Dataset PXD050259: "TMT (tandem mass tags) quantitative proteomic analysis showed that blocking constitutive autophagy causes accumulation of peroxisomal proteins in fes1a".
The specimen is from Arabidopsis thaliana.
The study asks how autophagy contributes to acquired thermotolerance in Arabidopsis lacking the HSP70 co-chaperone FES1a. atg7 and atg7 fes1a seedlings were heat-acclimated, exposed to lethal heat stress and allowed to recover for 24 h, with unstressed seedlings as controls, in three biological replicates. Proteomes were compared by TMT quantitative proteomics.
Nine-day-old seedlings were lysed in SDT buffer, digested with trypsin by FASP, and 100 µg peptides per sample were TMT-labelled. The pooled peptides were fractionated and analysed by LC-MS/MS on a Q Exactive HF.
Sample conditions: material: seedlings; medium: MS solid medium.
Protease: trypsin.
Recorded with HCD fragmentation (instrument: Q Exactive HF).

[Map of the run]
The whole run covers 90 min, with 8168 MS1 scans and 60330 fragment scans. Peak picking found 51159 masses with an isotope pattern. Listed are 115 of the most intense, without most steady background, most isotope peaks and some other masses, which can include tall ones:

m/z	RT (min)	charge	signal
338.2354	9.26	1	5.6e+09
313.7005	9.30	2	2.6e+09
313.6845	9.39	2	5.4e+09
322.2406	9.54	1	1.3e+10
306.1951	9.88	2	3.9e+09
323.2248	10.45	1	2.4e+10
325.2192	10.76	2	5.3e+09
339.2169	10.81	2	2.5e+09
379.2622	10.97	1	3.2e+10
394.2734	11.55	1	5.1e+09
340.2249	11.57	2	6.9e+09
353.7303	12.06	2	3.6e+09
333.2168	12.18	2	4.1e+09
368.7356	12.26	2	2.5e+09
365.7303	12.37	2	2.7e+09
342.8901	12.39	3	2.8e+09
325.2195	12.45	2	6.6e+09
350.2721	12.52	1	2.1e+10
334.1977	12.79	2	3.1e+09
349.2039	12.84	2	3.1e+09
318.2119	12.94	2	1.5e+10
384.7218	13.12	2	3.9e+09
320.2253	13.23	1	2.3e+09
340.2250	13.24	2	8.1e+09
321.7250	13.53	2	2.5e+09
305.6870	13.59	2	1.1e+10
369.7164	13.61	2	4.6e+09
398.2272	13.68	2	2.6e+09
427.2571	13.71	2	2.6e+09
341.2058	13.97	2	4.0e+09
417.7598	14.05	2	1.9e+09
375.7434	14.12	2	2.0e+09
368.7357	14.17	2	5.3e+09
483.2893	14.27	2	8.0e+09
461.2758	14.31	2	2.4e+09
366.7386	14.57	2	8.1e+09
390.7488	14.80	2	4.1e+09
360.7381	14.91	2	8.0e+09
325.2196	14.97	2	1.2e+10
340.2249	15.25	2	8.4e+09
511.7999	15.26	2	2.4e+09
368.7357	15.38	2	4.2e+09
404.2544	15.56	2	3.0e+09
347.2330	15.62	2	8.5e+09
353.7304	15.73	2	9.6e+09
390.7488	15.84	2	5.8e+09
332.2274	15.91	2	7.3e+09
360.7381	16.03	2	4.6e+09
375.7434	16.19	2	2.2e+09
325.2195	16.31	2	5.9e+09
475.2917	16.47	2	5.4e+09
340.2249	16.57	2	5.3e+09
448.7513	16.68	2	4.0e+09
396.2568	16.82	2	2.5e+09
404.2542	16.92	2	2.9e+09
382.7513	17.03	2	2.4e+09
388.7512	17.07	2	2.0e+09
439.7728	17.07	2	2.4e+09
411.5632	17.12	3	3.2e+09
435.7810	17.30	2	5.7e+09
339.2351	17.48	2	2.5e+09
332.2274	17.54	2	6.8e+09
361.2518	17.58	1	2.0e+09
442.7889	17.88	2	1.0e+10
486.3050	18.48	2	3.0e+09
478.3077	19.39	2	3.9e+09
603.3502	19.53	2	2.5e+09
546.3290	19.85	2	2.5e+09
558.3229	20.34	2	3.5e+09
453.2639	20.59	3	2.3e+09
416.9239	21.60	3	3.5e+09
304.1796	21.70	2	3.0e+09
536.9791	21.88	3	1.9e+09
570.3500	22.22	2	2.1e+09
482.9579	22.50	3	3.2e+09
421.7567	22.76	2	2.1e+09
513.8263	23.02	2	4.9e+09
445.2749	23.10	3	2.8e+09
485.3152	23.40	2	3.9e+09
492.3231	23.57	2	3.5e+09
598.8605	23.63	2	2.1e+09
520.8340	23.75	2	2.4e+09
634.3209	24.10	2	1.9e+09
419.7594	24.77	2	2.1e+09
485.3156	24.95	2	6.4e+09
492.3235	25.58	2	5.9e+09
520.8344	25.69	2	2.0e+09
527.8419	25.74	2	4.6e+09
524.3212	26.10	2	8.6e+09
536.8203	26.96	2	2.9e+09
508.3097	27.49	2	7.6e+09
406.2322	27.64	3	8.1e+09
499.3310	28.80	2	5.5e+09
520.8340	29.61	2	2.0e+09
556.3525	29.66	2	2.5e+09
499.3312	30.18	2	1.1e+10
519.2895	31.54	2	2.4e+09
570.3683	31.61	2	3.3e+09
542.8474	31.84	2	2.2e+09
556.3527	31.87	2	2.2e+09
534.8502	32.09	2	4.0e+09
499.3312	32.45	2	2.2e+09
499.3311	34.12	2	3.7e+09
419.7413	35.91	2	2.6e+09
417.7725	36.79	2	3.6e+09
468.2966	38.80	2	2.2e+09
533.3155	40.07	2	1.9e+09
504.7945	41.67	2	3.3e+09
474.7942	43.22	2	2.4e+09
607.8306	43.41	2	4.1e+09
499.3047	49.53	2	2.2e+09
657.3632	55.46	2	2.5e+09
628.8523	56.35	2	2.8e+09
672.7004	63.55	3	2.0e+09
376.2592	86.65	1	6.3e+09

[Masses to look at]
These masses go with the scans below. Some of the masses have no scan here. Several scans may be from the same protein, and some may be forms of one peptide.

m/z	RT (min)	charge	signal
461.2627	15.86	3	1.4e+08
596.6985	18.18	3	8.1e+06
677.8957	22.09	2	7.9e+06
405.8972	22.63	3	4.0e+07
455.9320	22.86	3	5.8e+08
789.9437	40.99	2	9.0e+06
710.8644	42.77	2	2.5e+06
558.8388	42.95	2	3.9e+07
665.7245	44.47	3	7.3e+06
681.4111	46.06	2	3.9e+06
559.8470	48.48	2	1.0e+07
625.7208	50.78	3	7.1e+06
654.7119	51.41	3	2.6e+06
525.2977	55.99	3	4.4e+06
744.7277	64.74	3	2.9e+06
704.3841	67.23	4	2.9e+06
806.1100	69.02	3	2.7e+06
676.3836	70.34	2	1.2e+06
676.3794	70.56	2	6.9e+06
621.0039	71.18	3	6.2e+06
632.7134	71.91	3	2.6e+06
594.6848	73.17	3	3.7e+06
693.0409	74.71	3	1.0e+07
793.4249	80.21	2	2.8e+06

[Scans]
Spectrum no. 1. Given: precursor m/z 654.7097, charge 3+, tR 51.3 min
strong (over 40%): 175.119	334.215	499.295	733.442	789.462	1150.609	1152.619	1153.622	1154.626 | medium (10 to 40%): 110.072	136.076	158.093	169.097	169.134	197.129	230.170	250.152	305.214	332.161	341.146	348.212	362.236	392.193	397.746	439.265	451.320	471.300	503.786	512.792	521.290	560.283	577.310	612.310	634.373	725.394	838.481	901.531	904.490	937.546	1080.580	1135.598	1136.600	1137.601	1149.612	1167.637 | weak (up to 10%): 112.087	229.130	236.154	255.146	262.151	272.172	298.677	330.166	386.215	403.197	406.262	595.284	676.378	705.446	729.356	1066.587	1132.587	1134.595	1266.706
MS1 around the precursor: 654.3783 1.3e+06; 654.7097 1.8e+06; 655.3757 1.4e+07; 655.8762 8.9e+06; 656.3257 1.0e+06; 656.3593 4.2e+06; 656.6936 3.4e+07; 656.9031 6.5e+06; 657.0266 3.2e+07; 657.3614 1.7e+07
Ion assignments: immonium H 110.072; immonium R-NH3 112.087; y1-NH3 158.093; y1 175.119; b2++ 250.152; y2-NH3 255.146; y2 272.172; b3++ 298.677; cleaved tag 305.214; int VTE 330.166; int PEN 341.146; b4++ 348.212; b1 362.236; y3 386.215; b5++ 397.746; b6-H2O++ 439.265; a2 471.300; b2 499.295; b7-H2O++ 503.786; b7++ 512.792; y5-NH3 595.284; y5 612.310; y6 725.394; y7 838.481; y8 937.546; y9 1066.587; y10-NH3 1150.609; y10 1167.637; y11 1266.706
Top candidate: (tmtpro)-GHPVVTEVIIPENPR as its M+1 isotope (0.99)

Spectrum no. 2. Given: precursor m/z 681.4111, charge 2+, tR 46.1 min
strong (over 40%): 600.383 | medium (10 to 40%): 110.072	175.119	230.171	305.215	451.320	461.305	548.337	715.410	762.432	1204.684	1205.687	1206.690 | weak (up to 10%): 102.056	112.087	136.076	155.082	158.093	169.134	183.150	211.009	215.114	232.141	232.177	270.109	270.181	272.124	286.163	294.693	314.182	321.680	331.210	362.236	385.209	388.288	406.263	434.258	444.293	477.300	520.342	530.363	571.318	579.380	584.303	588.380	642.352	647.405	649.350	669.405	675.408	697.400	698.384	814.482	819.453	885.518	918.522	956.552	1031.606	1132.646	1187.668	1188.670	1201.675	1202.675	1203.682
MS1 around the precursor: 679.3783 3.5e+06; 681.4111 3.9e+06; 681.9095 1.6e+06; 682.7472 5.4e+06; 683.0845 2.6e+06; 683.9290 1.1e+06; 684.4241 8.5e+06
Ion assignments: immonium R-NH3 112.087; y1-NH3 158.093; y1 175.119; y2-NH3 215.114; y2 232.141; int GVL 270.181; int VN(deam)G 272.124; cleaved tag 305.215; y3-NH3 314.182; y3 331.210; int N(deam)GVL 385.209; b1 406.263; y4 444.293; b2 477.300; a3 520.342; b3 548.337; y6 600.383; b4 647.405; y7-NH3 698.384; y7 715.410; b5 762.432; y8 814.482; b6 819.453; y9 885.518; b7 918.522; y10 956.552; b8 1031.606
Top candidate: (tmtpro)-TAAVN(deam)GVLVGR (0.99)

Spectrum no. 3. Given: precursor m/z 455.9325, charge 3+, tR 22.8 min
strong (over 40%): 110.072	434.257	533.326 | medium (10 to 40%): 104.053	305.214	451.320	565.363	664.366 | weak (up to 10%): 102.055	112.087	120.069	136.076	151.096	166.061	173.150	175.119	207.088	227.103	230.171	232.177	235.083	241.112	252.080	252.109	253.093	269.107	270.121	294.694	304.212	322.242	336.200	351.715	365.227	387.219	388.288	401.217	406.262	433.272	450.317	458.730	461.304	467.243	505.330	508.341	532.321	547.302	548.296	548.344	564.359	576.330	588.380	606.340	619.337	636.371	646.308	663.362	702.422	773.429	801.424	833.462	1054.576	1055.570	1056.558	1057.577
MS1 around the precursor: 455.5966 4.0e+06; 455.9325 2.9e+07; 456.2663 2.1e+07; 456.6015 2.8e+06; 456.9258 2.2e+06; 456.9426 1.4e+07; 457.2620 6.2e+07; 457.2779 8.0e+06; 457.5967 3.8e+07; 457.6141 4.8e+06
Ion assignments: no assignments
Top candidate: unassigned

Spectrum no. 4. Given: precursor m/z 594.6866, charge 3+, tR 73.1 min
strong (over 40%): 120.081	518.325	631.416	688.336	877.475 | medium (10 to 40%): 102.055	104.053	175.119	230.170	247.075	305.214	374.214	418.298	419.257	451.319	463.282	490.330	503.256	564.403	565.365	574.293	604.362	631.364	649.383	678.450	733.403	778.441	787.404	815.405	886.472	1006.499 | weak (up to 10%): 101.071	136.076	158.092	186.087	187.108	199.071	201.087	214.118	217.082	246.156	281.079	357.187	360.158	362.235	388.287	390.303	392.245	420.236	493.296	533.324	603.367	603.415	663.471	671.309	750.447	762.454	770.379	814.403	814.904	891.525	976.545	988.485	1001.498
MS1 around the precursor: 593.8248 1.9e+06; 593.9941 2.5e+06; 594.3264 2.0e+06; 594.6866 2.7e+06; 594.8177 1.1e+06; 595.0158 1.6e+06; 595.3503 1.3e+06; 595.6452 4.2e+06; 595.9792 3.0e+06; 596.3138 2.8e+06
Ion assignments: immonium E 102.055; cleaved tag 305.214; a1 392.245; b1 420.236; y1 451.319; b2 533.324; y2 564.403; b3 604.362; y3 663.471; b4 733.403; precursor++ 891.525; b7-H2O 988.485; b7 1006.499
Top candidate: (tmtpro)-DLAEESGLVLK(tmtpro) (0.90)

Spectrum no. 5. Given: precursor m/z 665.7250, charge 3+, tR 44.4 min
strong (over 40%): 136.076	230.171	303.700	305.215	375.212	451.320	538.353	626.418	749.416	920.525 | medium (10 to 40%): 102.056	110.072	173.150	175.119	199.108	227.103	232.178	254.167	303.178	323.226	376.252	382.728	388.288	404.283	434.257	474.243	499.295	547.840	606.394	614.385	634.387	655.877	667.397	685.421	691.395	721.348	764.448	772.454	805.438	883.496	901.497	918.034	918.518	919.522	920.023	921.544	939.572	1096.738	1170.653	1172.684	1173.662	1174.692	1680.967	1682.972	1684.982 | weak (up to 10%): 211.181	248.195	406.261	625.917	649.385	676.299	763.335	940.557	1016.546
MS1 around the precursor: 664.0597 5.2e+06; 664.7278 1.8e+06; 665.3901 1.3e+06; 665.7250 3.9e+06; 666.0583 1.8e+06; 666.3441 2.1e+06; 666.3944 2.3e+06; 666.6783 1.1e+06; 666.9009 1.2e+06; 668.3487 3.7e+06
Ion assignments: immonium E 102.056; immonium Y 136.076; cleaved tag 305.215; a1 406.261; b1 434.257; y1 451.320; b4++ 547.840; y2 614.385; b6++ 655.877; y3 685.421; b7++ 691.395; y4 772.454; y5 901.497
Top candidate: (tmtpro)-EK(tmtpro)LDESAYK(tmtpro) (0.99)

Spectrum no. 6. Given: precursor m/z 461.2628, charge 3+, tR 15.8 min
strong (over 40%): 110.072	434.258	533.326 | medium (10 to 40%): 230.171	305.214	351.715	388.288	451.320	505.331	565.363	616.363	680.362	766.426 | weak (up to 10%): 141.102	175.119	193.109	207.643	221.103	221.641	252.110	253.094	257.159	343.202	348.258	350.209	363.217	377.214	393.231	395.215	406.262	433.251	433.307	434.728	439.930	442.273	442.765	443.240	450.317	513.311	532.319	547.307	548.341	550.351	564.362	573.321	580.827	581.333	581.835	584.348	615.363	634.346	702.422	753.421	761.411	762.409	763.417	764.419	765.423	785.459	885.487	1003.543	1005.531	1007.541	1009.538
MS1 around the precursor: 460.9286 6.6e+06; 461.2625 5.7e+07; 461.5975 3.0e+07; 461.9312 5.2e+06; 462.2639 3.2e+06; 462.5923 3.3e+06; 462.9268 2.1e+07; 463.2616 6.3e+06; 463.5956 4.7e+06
Ion assignments: no assignments
Top candidate: unassigned

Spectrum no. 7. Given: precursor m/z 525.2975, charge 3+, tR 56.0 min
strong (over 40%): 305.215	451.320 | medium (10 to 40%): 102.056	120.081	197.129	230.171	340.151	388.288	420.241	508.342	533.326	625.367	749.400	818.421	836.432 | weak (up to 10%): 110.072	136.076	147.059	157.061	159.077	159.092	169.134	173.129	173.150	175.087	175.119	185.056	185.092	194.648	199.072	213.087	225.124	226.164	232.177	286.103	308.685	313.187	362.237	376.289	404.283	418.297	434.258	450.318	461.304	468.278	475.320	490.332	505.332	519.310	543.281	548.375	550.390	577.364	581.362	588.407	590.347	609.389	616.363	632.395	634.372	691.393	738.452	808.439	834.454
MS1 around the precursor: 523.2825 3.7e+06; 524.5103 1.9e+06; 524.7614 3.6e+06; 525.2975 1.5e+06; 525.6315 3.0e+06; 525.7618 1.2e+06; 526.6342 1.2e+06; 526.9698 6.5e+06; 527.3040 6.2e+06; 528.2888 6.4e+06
Ion assignments: no assignments
Top candidate: no confident match

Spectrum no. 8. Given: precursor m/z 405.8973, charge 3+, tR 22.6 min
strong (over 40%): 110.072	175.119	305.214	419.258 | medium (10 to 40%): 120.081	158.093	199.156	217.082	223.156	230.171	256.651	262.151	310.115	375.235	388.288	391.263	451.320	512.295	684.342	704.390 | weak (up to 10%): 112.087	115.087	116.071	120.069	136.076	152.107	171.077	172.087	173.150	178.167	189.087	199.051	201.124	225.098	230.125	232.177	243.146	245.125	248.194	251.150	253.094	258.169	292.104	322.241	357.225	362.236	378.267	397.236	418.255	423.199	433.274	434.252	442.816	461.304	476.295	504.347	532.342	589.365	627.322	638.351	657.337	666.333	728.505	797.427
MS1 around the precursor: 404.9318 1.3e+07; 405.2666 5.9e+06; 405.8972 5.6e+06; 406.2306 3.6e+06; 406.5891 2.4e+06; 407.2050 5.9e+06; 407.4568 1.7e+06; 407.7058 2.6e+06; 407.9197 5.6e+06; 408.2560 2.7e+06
Ion assignments: immonium H 110.072; immonium R-NH3 112.087; y1-NH3 158.093; y1 175.119; int IS 201.124; int HI-CO 223.156; int DH-CO 225.098; y2-NH3 245.125; int HI 251.150; int DH 253.094; y4++ 256.651; y2 262.151; cleaved tag 305.214; int GDH 310.115; y3-H2O 357.225; y3 375.235; a1 391.263; b1 419.258; int IGDH 423.199; a2 504.347; y4 512.295; b2 532.342; b3 589.365; y5 627.322; y6-H2O 666.333; y6 684.342; b4 704.390; y7 797.427
Top candidate: (tmtpro)-NIGDHISR (0.99)

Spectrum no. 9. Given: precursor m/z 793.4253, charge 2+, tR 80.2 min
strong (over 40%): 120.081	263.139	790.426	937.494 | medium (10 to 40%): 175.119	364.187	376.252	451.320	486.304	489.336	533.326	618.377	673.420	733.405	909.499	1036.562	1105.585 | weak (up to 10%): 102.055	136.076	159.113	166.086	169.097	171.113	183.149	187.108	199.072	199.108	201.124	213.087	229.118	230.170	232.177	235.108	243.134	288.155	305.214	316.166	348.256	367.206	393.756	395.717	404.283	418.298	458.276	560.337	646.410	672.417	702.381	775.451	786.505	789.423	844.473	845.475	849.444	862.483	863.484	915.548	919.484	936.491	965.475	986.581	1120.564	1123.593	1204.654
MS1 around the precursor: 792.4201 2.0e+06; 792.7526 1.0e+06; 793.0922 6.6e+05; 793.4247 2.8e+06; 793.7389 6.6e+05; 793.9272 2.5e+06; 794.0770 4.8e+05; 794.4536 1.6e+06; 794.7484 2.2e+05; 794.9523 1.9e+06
Ion assignments: immonium E 102.055; immonium F 120.081; int VS-CO 159.113; y1 166.086; int VS-H2O 169.097; int TP-CO 171.113; int VS 187.108; int TP 199.108; int VT 201.124; int LE 243.134; y2 263.139; int SVT 288.155; cleaved tag 305.214; a1 348.256; y3 364.187; b1 376.252; b2 489.336; b3 618.377; b4 733.405; b5 790.426; a6 909.499; b6-H2O 919.484; b6 937.494; b7 1036.562; b8-H2O 1105.585; b8 1123.593; b9-H2O 1204.654
Top candidate: (tmtpro)-ALEDGFVSVTPF (0.99)

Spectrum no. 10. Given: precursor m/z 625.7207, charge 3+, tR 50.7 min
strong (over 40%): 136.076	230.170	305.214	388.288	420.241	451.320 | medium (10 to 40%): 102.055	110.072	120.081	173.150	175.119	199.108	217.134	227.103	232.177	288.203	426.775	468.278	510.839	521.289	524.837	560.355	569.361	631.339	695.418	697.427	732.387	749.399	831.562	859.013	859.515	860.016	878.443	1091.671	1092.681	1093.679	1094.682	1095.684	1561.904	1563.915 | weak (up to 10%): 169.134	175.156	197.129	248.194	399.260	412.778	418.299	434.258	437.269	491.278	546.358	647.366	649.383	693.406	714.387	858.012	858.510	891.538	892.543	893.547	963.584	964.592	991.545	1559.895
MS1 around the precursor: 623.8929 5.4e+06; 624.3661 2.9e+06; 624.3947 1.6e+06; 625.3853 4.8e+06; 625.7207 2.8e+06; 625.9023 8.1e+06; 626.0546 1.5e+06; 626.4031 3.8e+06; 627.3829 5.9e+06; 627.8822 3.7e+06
Ion assignments: immonium E 102.055; cleaved tag 305.214; b1 420.241; y1 451.320; b2 521.289; b4 749.399; b5 878.443
Top candidate: (tmtpro)-DTIDELK(tmtpro)K(tmtpro) as its M+1 isotope (0.90)

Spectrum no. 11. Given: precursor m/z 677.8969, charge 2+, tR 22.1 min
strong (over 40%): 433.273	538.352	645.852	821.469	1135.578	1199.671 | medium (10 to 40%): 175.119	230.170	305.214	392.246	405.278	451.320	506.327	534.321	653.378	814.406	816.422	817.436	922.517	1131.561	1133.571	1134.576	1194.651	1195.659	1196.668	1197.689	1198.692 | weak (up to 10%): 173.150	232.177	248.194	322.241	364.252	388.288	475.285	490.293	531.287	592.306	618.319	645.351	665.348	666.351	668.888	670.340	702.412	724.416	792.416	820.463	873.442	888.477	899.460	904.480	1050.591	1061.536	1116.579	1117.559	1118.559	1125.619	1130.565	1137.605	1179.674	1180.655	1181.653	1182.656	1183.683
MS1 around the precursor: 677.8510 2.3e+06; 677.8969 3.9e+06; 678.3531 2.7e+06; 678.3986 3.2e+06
Ion assignments: cleaved tag 305.214; a1 405.278; b1 433.273; y1 451.320; a2 506.327; b2 534.321; y2 538.352; y3 653.378; precursor-H2O++ 668.888; b4 702.412; y4 724.416; b5 817.436; y5 821.469; y6 922.517
Top candidate: (tmtpro)-QTPADSK(tmtpro) (0.99)

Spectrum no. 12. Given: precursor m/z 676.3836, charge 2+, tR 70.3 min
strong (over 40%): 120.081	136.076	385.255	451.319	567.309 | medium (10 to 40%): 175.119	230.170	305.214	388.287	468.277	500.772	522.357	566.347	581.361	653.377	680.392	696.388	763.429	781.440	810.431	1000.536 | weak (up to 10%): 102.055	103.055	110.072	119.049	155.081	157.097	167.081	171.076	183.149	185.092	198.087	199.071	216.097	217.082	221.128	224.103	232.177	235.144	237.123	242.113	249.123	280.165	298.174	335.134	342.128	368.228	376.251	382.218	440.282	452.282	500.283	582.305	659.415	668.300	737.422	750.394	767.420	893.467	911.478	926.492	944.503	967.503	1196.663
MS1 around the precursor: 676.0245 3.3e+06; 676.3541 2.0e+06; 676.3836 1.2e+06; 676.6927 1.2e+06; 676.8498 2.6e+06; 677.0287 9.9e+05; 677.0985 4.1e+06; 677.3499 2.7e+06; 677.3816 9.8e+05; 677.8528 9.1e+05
Ion assignments: immonium F 120.081; y1 175.119; cleaved tag 305.214; y3-NH3 368.228; b1 376.251; y3 385.255; y4 500.283; b6 967.503
Top candidate: (tmtpro)-ATFLDDPLR (0.95)
Likely co-fragmented peptide: (tmtpro)-FDITYVDTNSDK(tmtpro) [z=3] - y1 451.319; y2 566.347; b2 567.309; y3 653.377; b3 680.392; y4 767.420; b4 781.440; b5 944.503

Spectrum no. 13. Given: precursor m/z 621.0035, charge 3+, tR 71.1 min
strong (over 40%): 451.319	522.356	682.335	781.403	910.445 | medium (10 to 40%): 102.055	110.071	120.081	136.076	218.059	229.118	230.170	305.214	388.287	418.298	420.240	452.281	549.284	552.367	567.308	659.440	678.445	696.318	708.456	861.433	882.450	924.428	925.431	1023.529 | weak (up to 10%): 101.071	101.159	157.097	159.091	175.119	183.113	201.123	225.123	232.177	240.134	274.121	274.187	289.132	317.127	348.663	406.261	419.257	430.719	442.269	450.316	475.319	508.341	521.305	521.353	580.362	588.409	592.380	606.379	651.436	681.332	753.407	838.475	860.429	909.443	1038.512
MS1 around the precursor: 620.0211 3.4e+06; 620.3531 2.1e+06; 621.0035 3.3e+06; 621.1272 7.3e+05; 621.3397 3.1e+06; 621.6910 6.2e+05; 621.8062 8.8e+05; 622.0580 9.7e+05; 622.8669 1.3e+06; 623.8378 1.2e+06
Ion assignments: immonium E 102.055; immonium F 120.081; int GV 157.097; int VE-CO 201.123; int C(cam)G 218.059; int VE 229.118; int LC(cam) 274.121; cleaved tag 305.214; int C(cam)GV 317.127; y1 451.319; b1 452.281; y2 522.356; b2 567.308; y4 678.445; b3 682.335; a4 753.407; b4 781.403; y5 838.475; a5 882.450; b5 910.445; b6 1023.529
Top candidate: (tmtpro)-FDDVELC(cam)GVAK(tmtpro) (0.99)

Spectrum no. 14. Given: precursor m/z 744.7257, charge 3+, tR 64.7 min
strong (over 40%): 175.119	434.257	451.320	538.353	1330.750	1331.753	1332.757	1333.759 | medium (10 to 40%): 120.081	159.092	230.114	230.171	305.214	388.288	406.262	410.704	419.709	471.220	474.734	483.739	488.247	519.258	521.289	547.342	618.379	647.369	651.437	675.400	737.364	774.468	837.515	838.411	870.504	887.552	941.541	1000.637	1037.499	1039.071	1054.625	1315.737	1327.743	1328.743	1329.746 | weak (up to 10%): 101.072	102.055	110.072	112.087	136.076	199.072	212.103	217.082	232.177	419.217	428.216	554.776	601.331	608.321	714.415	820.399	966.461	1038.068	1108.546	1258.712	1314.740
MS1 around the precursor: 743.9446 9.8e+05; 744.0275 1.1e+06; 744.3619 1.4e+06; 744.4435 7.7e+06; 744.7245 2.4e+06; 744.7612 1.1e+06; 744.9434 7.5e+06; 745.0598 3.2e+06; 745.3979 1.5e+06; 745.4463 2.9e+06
Ion assignments: immonium Q 101.072; immonium E 102.055; immonium W 159.092; int AAS-H2O 212.103; int AAS 230.114; cleaved tag 305.214; b1 406.262; y1 451.320; b2 521.289; y2 538.353; b3 608.321; y3 651.437; b4 737.364; b5-H2O 820.399; y4 837.515; b5 838.411; b7 1037.499; b8 1108.546
Top candidate: (tmtpro)-TDSETQAAASEWISK(tmtpro) (0.99)
Likely co-fragmented peptide: (tmtpro)-EIAGVIIPSER [z=2] - y1 175.119; y4 488.247; b2 547.342; y5 601.331; b3 618.379; b4 675.400; y6 714.415; b5 774.468; y8 870.504; b6 887.552; y9 941.541; b7 1000.637; y10 1054.625

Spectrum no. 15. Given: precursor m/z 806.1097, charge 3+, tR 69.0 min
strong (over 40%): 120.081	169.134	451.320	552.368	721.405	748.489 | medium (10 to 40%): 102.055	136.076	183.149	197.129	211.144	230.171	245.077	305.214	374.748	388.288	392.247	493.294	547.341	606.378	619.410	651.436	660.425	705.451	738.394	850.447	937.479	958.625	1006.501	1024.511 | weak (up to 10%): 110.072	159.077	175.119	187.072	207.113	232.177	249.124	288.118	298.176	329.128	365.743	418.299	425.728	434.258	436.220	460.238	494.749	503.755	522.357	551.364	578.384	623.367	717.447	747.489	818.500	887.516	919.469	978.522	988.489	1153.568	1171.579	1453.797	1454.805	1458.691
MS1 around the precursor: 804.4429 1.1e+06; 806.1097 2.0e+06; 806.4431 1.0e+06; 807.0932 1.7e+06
Ion assignments: immonium E 102.055; immonium F 120.081; int TG 159.077; int PV-CO 169.134; int PL-CO 183.149; int GE 187.072; int PV 197.129; int PL 211.144; int DE 245.077; int FT 249.124; int TGE 288.118; int PVT 298.176; cleaved tag 305.214; y4-H2O++ 365.743; y4++ 374.748; b1 392.247; y1 451.320; b2 493.294; y2 552.368; a3 578.384; b3 606.378; y9++ 623.367; y3 651.436; b4 721.405; y4 748.489; b5 850.447; b6-H2O 919.469; b6 937.479; y6 958.625; b7-H2O 1006.501; b7 1024.511; b8-H2O 1153.568; b8 1171.579; b11 1458.691
Top candidate: (tmtpro)-STIDESSFTGEPLPVTK(tmtpro) (0.99)

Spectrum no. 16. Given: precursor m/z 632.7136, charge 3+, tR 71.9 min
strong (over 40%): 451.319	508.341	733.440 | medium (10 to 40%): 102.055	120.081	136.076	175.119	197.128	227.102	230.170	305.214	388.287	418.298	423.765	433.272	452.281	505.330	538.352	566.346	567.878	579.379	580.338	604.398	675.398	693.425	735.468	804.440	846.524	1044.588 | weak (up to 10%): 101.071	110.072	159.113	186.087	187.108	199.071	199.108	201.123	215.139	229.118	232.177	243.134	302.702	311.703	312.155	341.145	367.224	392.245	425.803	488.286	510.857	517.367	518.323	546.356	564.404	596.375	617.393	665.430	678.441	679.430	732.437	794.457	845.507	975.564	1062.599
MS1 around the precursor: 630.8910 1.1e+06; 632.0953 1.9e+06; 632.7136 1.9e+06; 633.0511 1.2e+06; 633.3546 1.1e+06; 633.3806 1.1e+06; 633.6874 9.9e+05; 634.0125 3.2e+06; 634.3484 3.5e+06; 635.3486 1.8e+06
Ion assignments: immonium E 102.055; int SV-CO 159.113; int SV 187.108; int VE-CO 201.123; int EI-CO 215.139; int VE 229.118; int EI 243.134; cleaved tag 305.214; b1 392.245; y1 451.319; y7-H2O++ 452.281; b2 505.330; y2 508.341; y3 579.379; b3 604.398; y4 678.441; b4 733.440; y5 735.468; b5 846.524; b6 975.564; b7-H2O 1044.588; b7 1062.599
Top candidate: (tmtpro)-SIVEIESVGVAGK(tmtpro) (0.99)

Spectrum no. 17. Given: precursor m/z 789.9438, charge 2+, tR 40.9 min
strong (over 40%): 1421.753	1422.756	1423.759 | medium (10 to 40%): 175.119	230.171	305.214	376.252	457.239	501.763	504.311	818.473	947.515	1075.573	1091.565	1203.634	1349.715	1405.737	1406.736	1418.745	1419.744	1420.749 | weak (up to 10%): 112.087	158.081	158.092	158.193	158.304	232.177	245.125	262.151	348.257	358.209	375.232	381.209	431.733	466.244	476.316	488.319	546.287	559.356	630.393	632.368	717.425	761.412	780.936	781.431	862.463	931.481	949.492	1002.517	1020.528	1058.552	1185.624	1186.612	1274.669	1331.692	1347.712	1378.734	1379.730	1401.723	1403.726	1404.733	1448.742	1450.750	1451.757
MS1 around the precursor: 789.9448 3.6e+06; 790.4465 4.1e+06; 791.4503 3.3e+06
Ion assignments: immonium R-NH3 112.087; y1-NH3 158.092; y1 175.119; y2-NH3 245.125; y2 262.151; cleaved tag 305.214; a1 348.257; y3-NH3 358.209; y3 375.232; b1 376.252; a2 476.316; y4 488.319; b2 504.311; y5 559.356; y6 630.393; b3 632.368; y7 717.425; b4 761.412; precursor-H2O++ 780.936; precursor-NH3++ 781.431; y8 818.473; b5 862.463; b6-H2O 931.481; y9 947.515; b6 949.492; b7-H2O 1002.517; b7 1020.528; y10-NH3 1058.552; y10 1075.573; b8 1091.565; y11-H2O 1185.624; y11-NH3 1186.612; y11 1203.634
Top candidate: (tmtpro)-AQQETSAALLSR (0.99)

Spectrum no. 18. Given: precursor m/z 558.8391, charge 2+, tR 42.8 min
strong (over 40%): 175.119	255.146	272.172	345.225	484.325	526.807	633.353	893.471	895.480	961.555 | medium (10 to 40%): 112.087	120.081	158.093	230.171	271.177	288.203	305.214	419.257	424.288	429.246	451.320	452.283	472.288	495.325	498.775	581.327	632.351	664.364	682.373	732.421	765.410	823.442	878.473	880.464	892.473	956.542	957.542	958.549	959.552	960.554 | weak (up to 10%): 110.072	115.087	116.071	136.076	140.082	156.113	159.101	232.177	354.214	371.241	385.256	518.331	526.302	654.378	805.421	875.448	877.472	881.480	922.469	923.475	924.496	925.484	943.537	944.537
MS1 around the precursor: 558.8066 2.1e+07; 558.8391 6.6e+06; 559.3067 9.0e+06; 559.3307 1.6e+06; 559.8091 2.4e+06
Ion assignments: immonium R-NH3 112.087; y1-NH3 158.093; y1 175.119; y2-NH3 255.146; y2 272.172; cleaved tag 305.214; y3 385.256; b1 419.257; y4 484.325; b2 518.331; b3 633.353; b4 732.421
Top candidate: (tmtpro)-NVDVIPR (0.99)

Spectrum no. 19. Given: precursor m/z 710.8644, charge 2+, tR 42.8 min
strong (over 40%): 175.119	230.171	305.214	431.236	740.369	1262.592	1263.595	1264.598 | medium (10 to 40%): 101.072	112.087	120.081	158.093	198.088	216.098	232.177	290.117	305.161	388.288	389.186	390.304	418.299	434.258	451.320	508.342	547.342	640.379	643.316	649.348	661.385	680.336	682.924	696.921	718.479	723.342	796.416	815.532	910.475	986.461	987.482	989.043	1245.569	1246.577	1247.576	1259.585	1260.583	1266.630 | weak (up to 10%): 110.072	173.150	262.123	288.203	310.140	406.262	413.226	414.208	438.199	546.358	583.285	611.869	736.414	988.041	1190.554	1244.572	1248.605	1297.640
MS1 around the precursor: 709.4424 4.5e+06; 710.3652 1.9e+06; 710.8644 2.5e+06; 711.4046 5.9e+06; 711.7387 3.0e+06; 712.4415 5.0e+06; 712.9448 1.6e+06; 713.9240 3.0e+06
Ion assignments: immonium Q 101.072; immonium R-NH3 112.087; immonium F 120.081; y1-NH3 158.093; y1 175.119; y2-NH3 305.161; cleaved tag 305.214; a1 406.262; b1 434.258; b3 649.348; b4 796.416; y8 986.461
Top candidate: (tmtpro)-ESQFSSQFR as its M+1 isotope (0.85) or (tmtpro)-EAQYNSTFR as its M+1 isotope (0.10)

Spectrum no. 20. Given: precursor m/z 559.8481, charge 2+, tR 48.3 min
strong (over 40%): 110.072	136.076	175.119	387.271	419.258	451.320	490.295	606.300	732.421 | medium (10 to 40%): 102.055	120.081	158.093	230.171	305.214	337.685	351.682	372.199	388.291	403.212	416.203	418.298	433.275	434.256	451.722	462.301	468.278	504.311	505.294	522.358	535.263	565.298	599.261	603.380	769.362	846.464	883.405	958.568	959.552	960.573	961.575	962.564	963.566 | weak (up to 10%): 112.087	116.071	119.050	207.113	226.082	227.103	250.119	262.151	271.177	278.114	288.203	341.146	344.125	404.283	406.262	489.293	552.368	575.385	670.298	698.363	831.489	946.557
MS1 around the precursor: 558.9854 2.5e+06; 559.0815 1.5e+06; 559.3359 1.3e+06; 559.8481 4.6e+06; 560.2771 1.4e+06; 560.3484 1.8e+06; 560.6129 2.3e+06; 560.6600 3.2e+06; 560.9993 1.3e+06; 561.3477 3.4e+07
Ion assignments: immonium R-NH3 112.087; y1-NH3 158.093; y1 175.119; y2-NH3 271.177; y2 288.203; cleaved tag 305.214; y3 387.271; b1 433.275; b2 504.311; b4 732.421; b5 831.489
Top candidate: (tmtpro)-QALDVIR (0.75)
Likely co-fragmented peptide: (tmtpro)-NALENYAYNM(ox)R [z=3] - b2 490.295; y4 599.261; b3 603.380; y5 670.298; b5 846.464

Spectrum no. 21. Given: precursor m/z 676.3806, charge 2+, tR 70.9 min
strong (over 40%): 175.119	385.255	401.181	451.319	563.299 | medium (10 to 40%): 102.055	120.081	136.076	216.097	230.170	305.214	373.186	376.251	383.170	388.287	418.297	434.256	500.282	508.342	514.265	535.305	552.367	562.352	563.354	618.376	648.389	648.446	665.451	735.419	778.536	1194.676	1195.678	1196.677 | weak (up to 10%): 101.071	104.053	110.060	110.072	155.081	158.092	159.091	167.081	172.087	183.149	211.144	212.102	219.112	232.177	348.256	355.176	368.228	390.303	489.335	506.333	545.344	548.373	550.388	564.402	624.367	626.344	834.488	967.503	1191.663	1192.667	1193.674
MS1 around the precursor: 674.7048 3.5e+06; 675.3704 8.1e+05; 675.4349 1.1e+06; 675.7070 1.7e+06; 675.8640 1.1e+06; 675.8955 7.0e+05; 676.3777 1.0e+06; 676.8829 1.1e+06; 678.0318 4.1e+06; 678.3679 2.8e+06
Same precursor as scan 12. Shared peaks include scan 12's b1, b6, y1, y3 and y4.
Ion assignments: immonium F 120.081; y1-NH3 158.092; y1 175.119; cleaved tag 305.214; a1 348.256; y3-NH3 368.228; b1 376.251; y3 385.255; y4 500.282; b3 624.367; b6 967.503
Top candidate: (tmtpro)-ATFLDDPLR (0.98)

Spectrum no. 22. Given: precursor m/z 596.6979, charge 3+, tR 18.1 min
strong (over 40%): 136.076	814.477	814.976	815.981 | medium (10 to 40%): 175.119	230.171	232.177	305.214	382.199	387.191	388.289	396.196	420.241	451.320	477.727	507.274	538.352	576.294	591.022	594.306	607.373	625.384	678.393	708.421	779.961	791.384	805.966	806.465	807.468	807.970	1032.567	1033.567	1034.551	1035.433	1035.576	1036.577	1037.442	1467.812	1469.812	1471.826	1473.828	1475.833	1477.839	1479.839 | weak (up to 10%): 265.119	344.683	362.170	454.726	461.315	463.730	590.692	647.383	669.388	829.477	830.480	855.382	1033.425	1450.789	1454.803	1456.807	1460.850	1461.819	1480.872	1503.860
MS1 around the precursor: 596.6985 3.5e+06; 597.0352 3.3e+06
Ion assignments: no assignments
Top candidate: unassigned

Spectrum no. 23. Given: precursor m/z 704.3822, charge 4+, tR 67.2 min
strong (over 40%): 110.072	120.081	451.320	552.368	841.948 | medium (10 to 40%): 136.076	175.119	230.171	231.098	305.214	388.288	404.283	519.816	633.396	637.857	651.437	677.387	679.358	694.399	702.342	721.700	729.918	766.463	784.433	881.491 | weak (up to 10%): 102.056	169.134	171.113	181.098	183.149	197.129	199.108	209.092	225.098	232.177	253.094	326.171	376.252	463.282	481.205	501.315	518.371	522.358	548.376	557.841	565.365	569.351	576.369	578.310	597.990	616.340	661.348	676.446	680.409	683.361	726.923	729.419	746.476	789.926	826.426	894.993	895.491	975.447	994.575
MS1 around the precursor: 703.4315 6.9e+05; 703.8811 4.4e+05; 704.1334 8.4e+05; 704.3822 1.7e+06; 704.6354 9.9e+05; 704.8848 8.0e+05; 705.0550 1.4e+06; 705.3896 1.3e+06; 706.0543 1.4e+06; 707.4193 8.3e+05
Ion assignments: immonium H 110.072; int DH-CO 225.098; int DH 253.094; cleaved tag 305.214; y1 451.320; int DDHL 481.205; b3++ 519.816; y2 552.368; b4++ 569.351; y3 651.437; b6++ 677.387; b12+++ 683.361; b13+++ 721.700; b7++ 726.923; y4 766.463; b8++ 784.433; b9++ 841.948; y5 881.491; y6 994.575
Top candidate: (tmtpro)-WK(tmtpro)DVTDVDDHLDDVTK(tmtpro) as its M+1 isotope (0.99)

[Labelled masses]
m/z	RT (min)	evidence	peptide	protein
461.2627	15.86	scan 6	unknown	-
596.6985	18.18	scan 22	unknown	-
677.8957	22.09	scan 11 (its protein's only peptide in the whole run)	(tmtpro)-QTPADSK(tmtpro)	FKBP53 (rests on one peptide)
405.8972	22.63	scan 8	(tmtpro)-NIGDHISR	EMB2731
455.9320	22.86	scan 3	unknown	-
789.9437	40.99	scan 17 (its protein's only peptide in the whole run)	(tmtpro)-AQQETSAALLSR	AT3G11930 protein (B9DG73) (rests on one peptide)
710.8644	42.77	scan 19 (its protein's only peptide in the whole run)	(tmtpro)-ESQFSSQFR as its M+1 isotope	U1-type domain-containing protein (A0A5S9WJE2) (rests on one peptide)
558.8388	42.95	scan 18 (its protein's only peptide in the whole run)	(tmtpro)-NVDVIPR	SPP3B (rests on one peptide)
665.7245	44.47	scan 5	(tmtpro)-EK(tmtpro)LDESAYK(tmtpro)	At3g46220
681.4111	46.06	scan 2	(tmtpro)-TAAVN(deam)GVLVGR	EMB2731
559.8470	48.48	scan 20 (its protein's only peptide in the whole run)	(tmtpro)-QALDVIR (uncertain)	U1-type domain-containing protein (A0A5S9WJE2), if the peptide is right (rests on one peptide)
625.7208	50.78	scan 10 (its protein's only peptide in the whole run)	(tmtpro)-DTIDELK(tmtpro)K(tmtpro) as its M+1 isotope	SPP3B (rests on one peptide)
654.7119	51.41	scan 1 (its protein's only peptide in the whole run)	(tmtpro)-GHPVVTEVIIPENPR as its M+1 isotope	PAA1 (rests on one peptide)
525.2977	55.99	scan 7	unknown	-
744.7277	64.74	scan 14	(tmtpro)-TDSETQAAASEWISK(tmtpro)	Survival protein SurE-like phosphatase/nucleotidase domain-containing protein (A0A178WAH4)
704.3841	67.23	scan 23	(tmtpro)-WK(tmtpro)DVTDVDDHLDDVTK(tmtpro) as its M+1 isotope	EMB2731
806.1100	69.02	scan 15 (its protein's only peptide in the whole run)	(tmtpro)-STIDESSFTGEPLPVTK(tmtpro)	PAA1 (rests on one peptide)
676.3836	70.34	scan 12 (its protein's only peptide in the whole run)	(tmtpro)-ATFLDDPLR	Polynucleotide adenylyltransferase family protein (A0A1P8AU61) (rests on one peptide)
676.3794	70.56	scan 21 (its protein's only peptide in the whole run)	(tmtpro)-ATFLDDPLR	Polynucleotide adenylyltransferase family protein (A0A1P8AU61) (rests on one peptide)
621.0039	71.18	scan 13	(tmtpro)-FDDVELC(cam)GVAK(tmtpro)	EMB2731
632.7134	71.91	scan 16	(tmtpro)-SIVEIESVGVAGK(tmtpro)	Survival protein SurE-like phosphatase/nucleotidase domain-containing protein (A0A178WAH4)
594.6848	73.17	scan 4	(tmtpro)-DLAEESGLVLK(tmtpro)	At3g46220
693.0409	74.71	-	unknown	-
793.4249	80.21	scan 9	(tmtpro)-ALEDGFVSVTPF	Survival protein SurE-like phosphatase/nucleotidase domain-containing protein (A0A178WAH4)

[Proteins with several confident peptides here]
- Scans 1 and 15: 2 peptides of Copper-transporting ATPase PAA1, chloroplastic (PAA1, Q9SZC9). These scans cover residues 432-448 and 606-620 of its 949 residues.
- Scans 2, 8, 13 and 23: 4 peptides of ER membrane protein complex subunit 8/9 homolog (EMB2731, Q9FG71). These scans cover residues 30-40, 96-114 and 184-199 of its 208 residues.
- Scans 4 and 5: 2 peptides of E3 UFM1-protein ligase 1 homolog (At3g46220, Q9LX73). These scans cover residues 664-674 and 738-746 of its 804 residues.
- Scans 9, 14 and 16: 3 peptides of Survival protein SurE-like phosphatase/nucleotidase domain-containing protein (At1g72880, A0A178WAH4). These scans cover residues 307-319, 348-359 and 365-379 of its 385 residues.
- Scans 10 and 18: 2 peptides of Probable sucrose-phosphatase 3b (SPP3B, Q93XN8). These scans cover residues 167-173 and 335-342 of its 423 residues.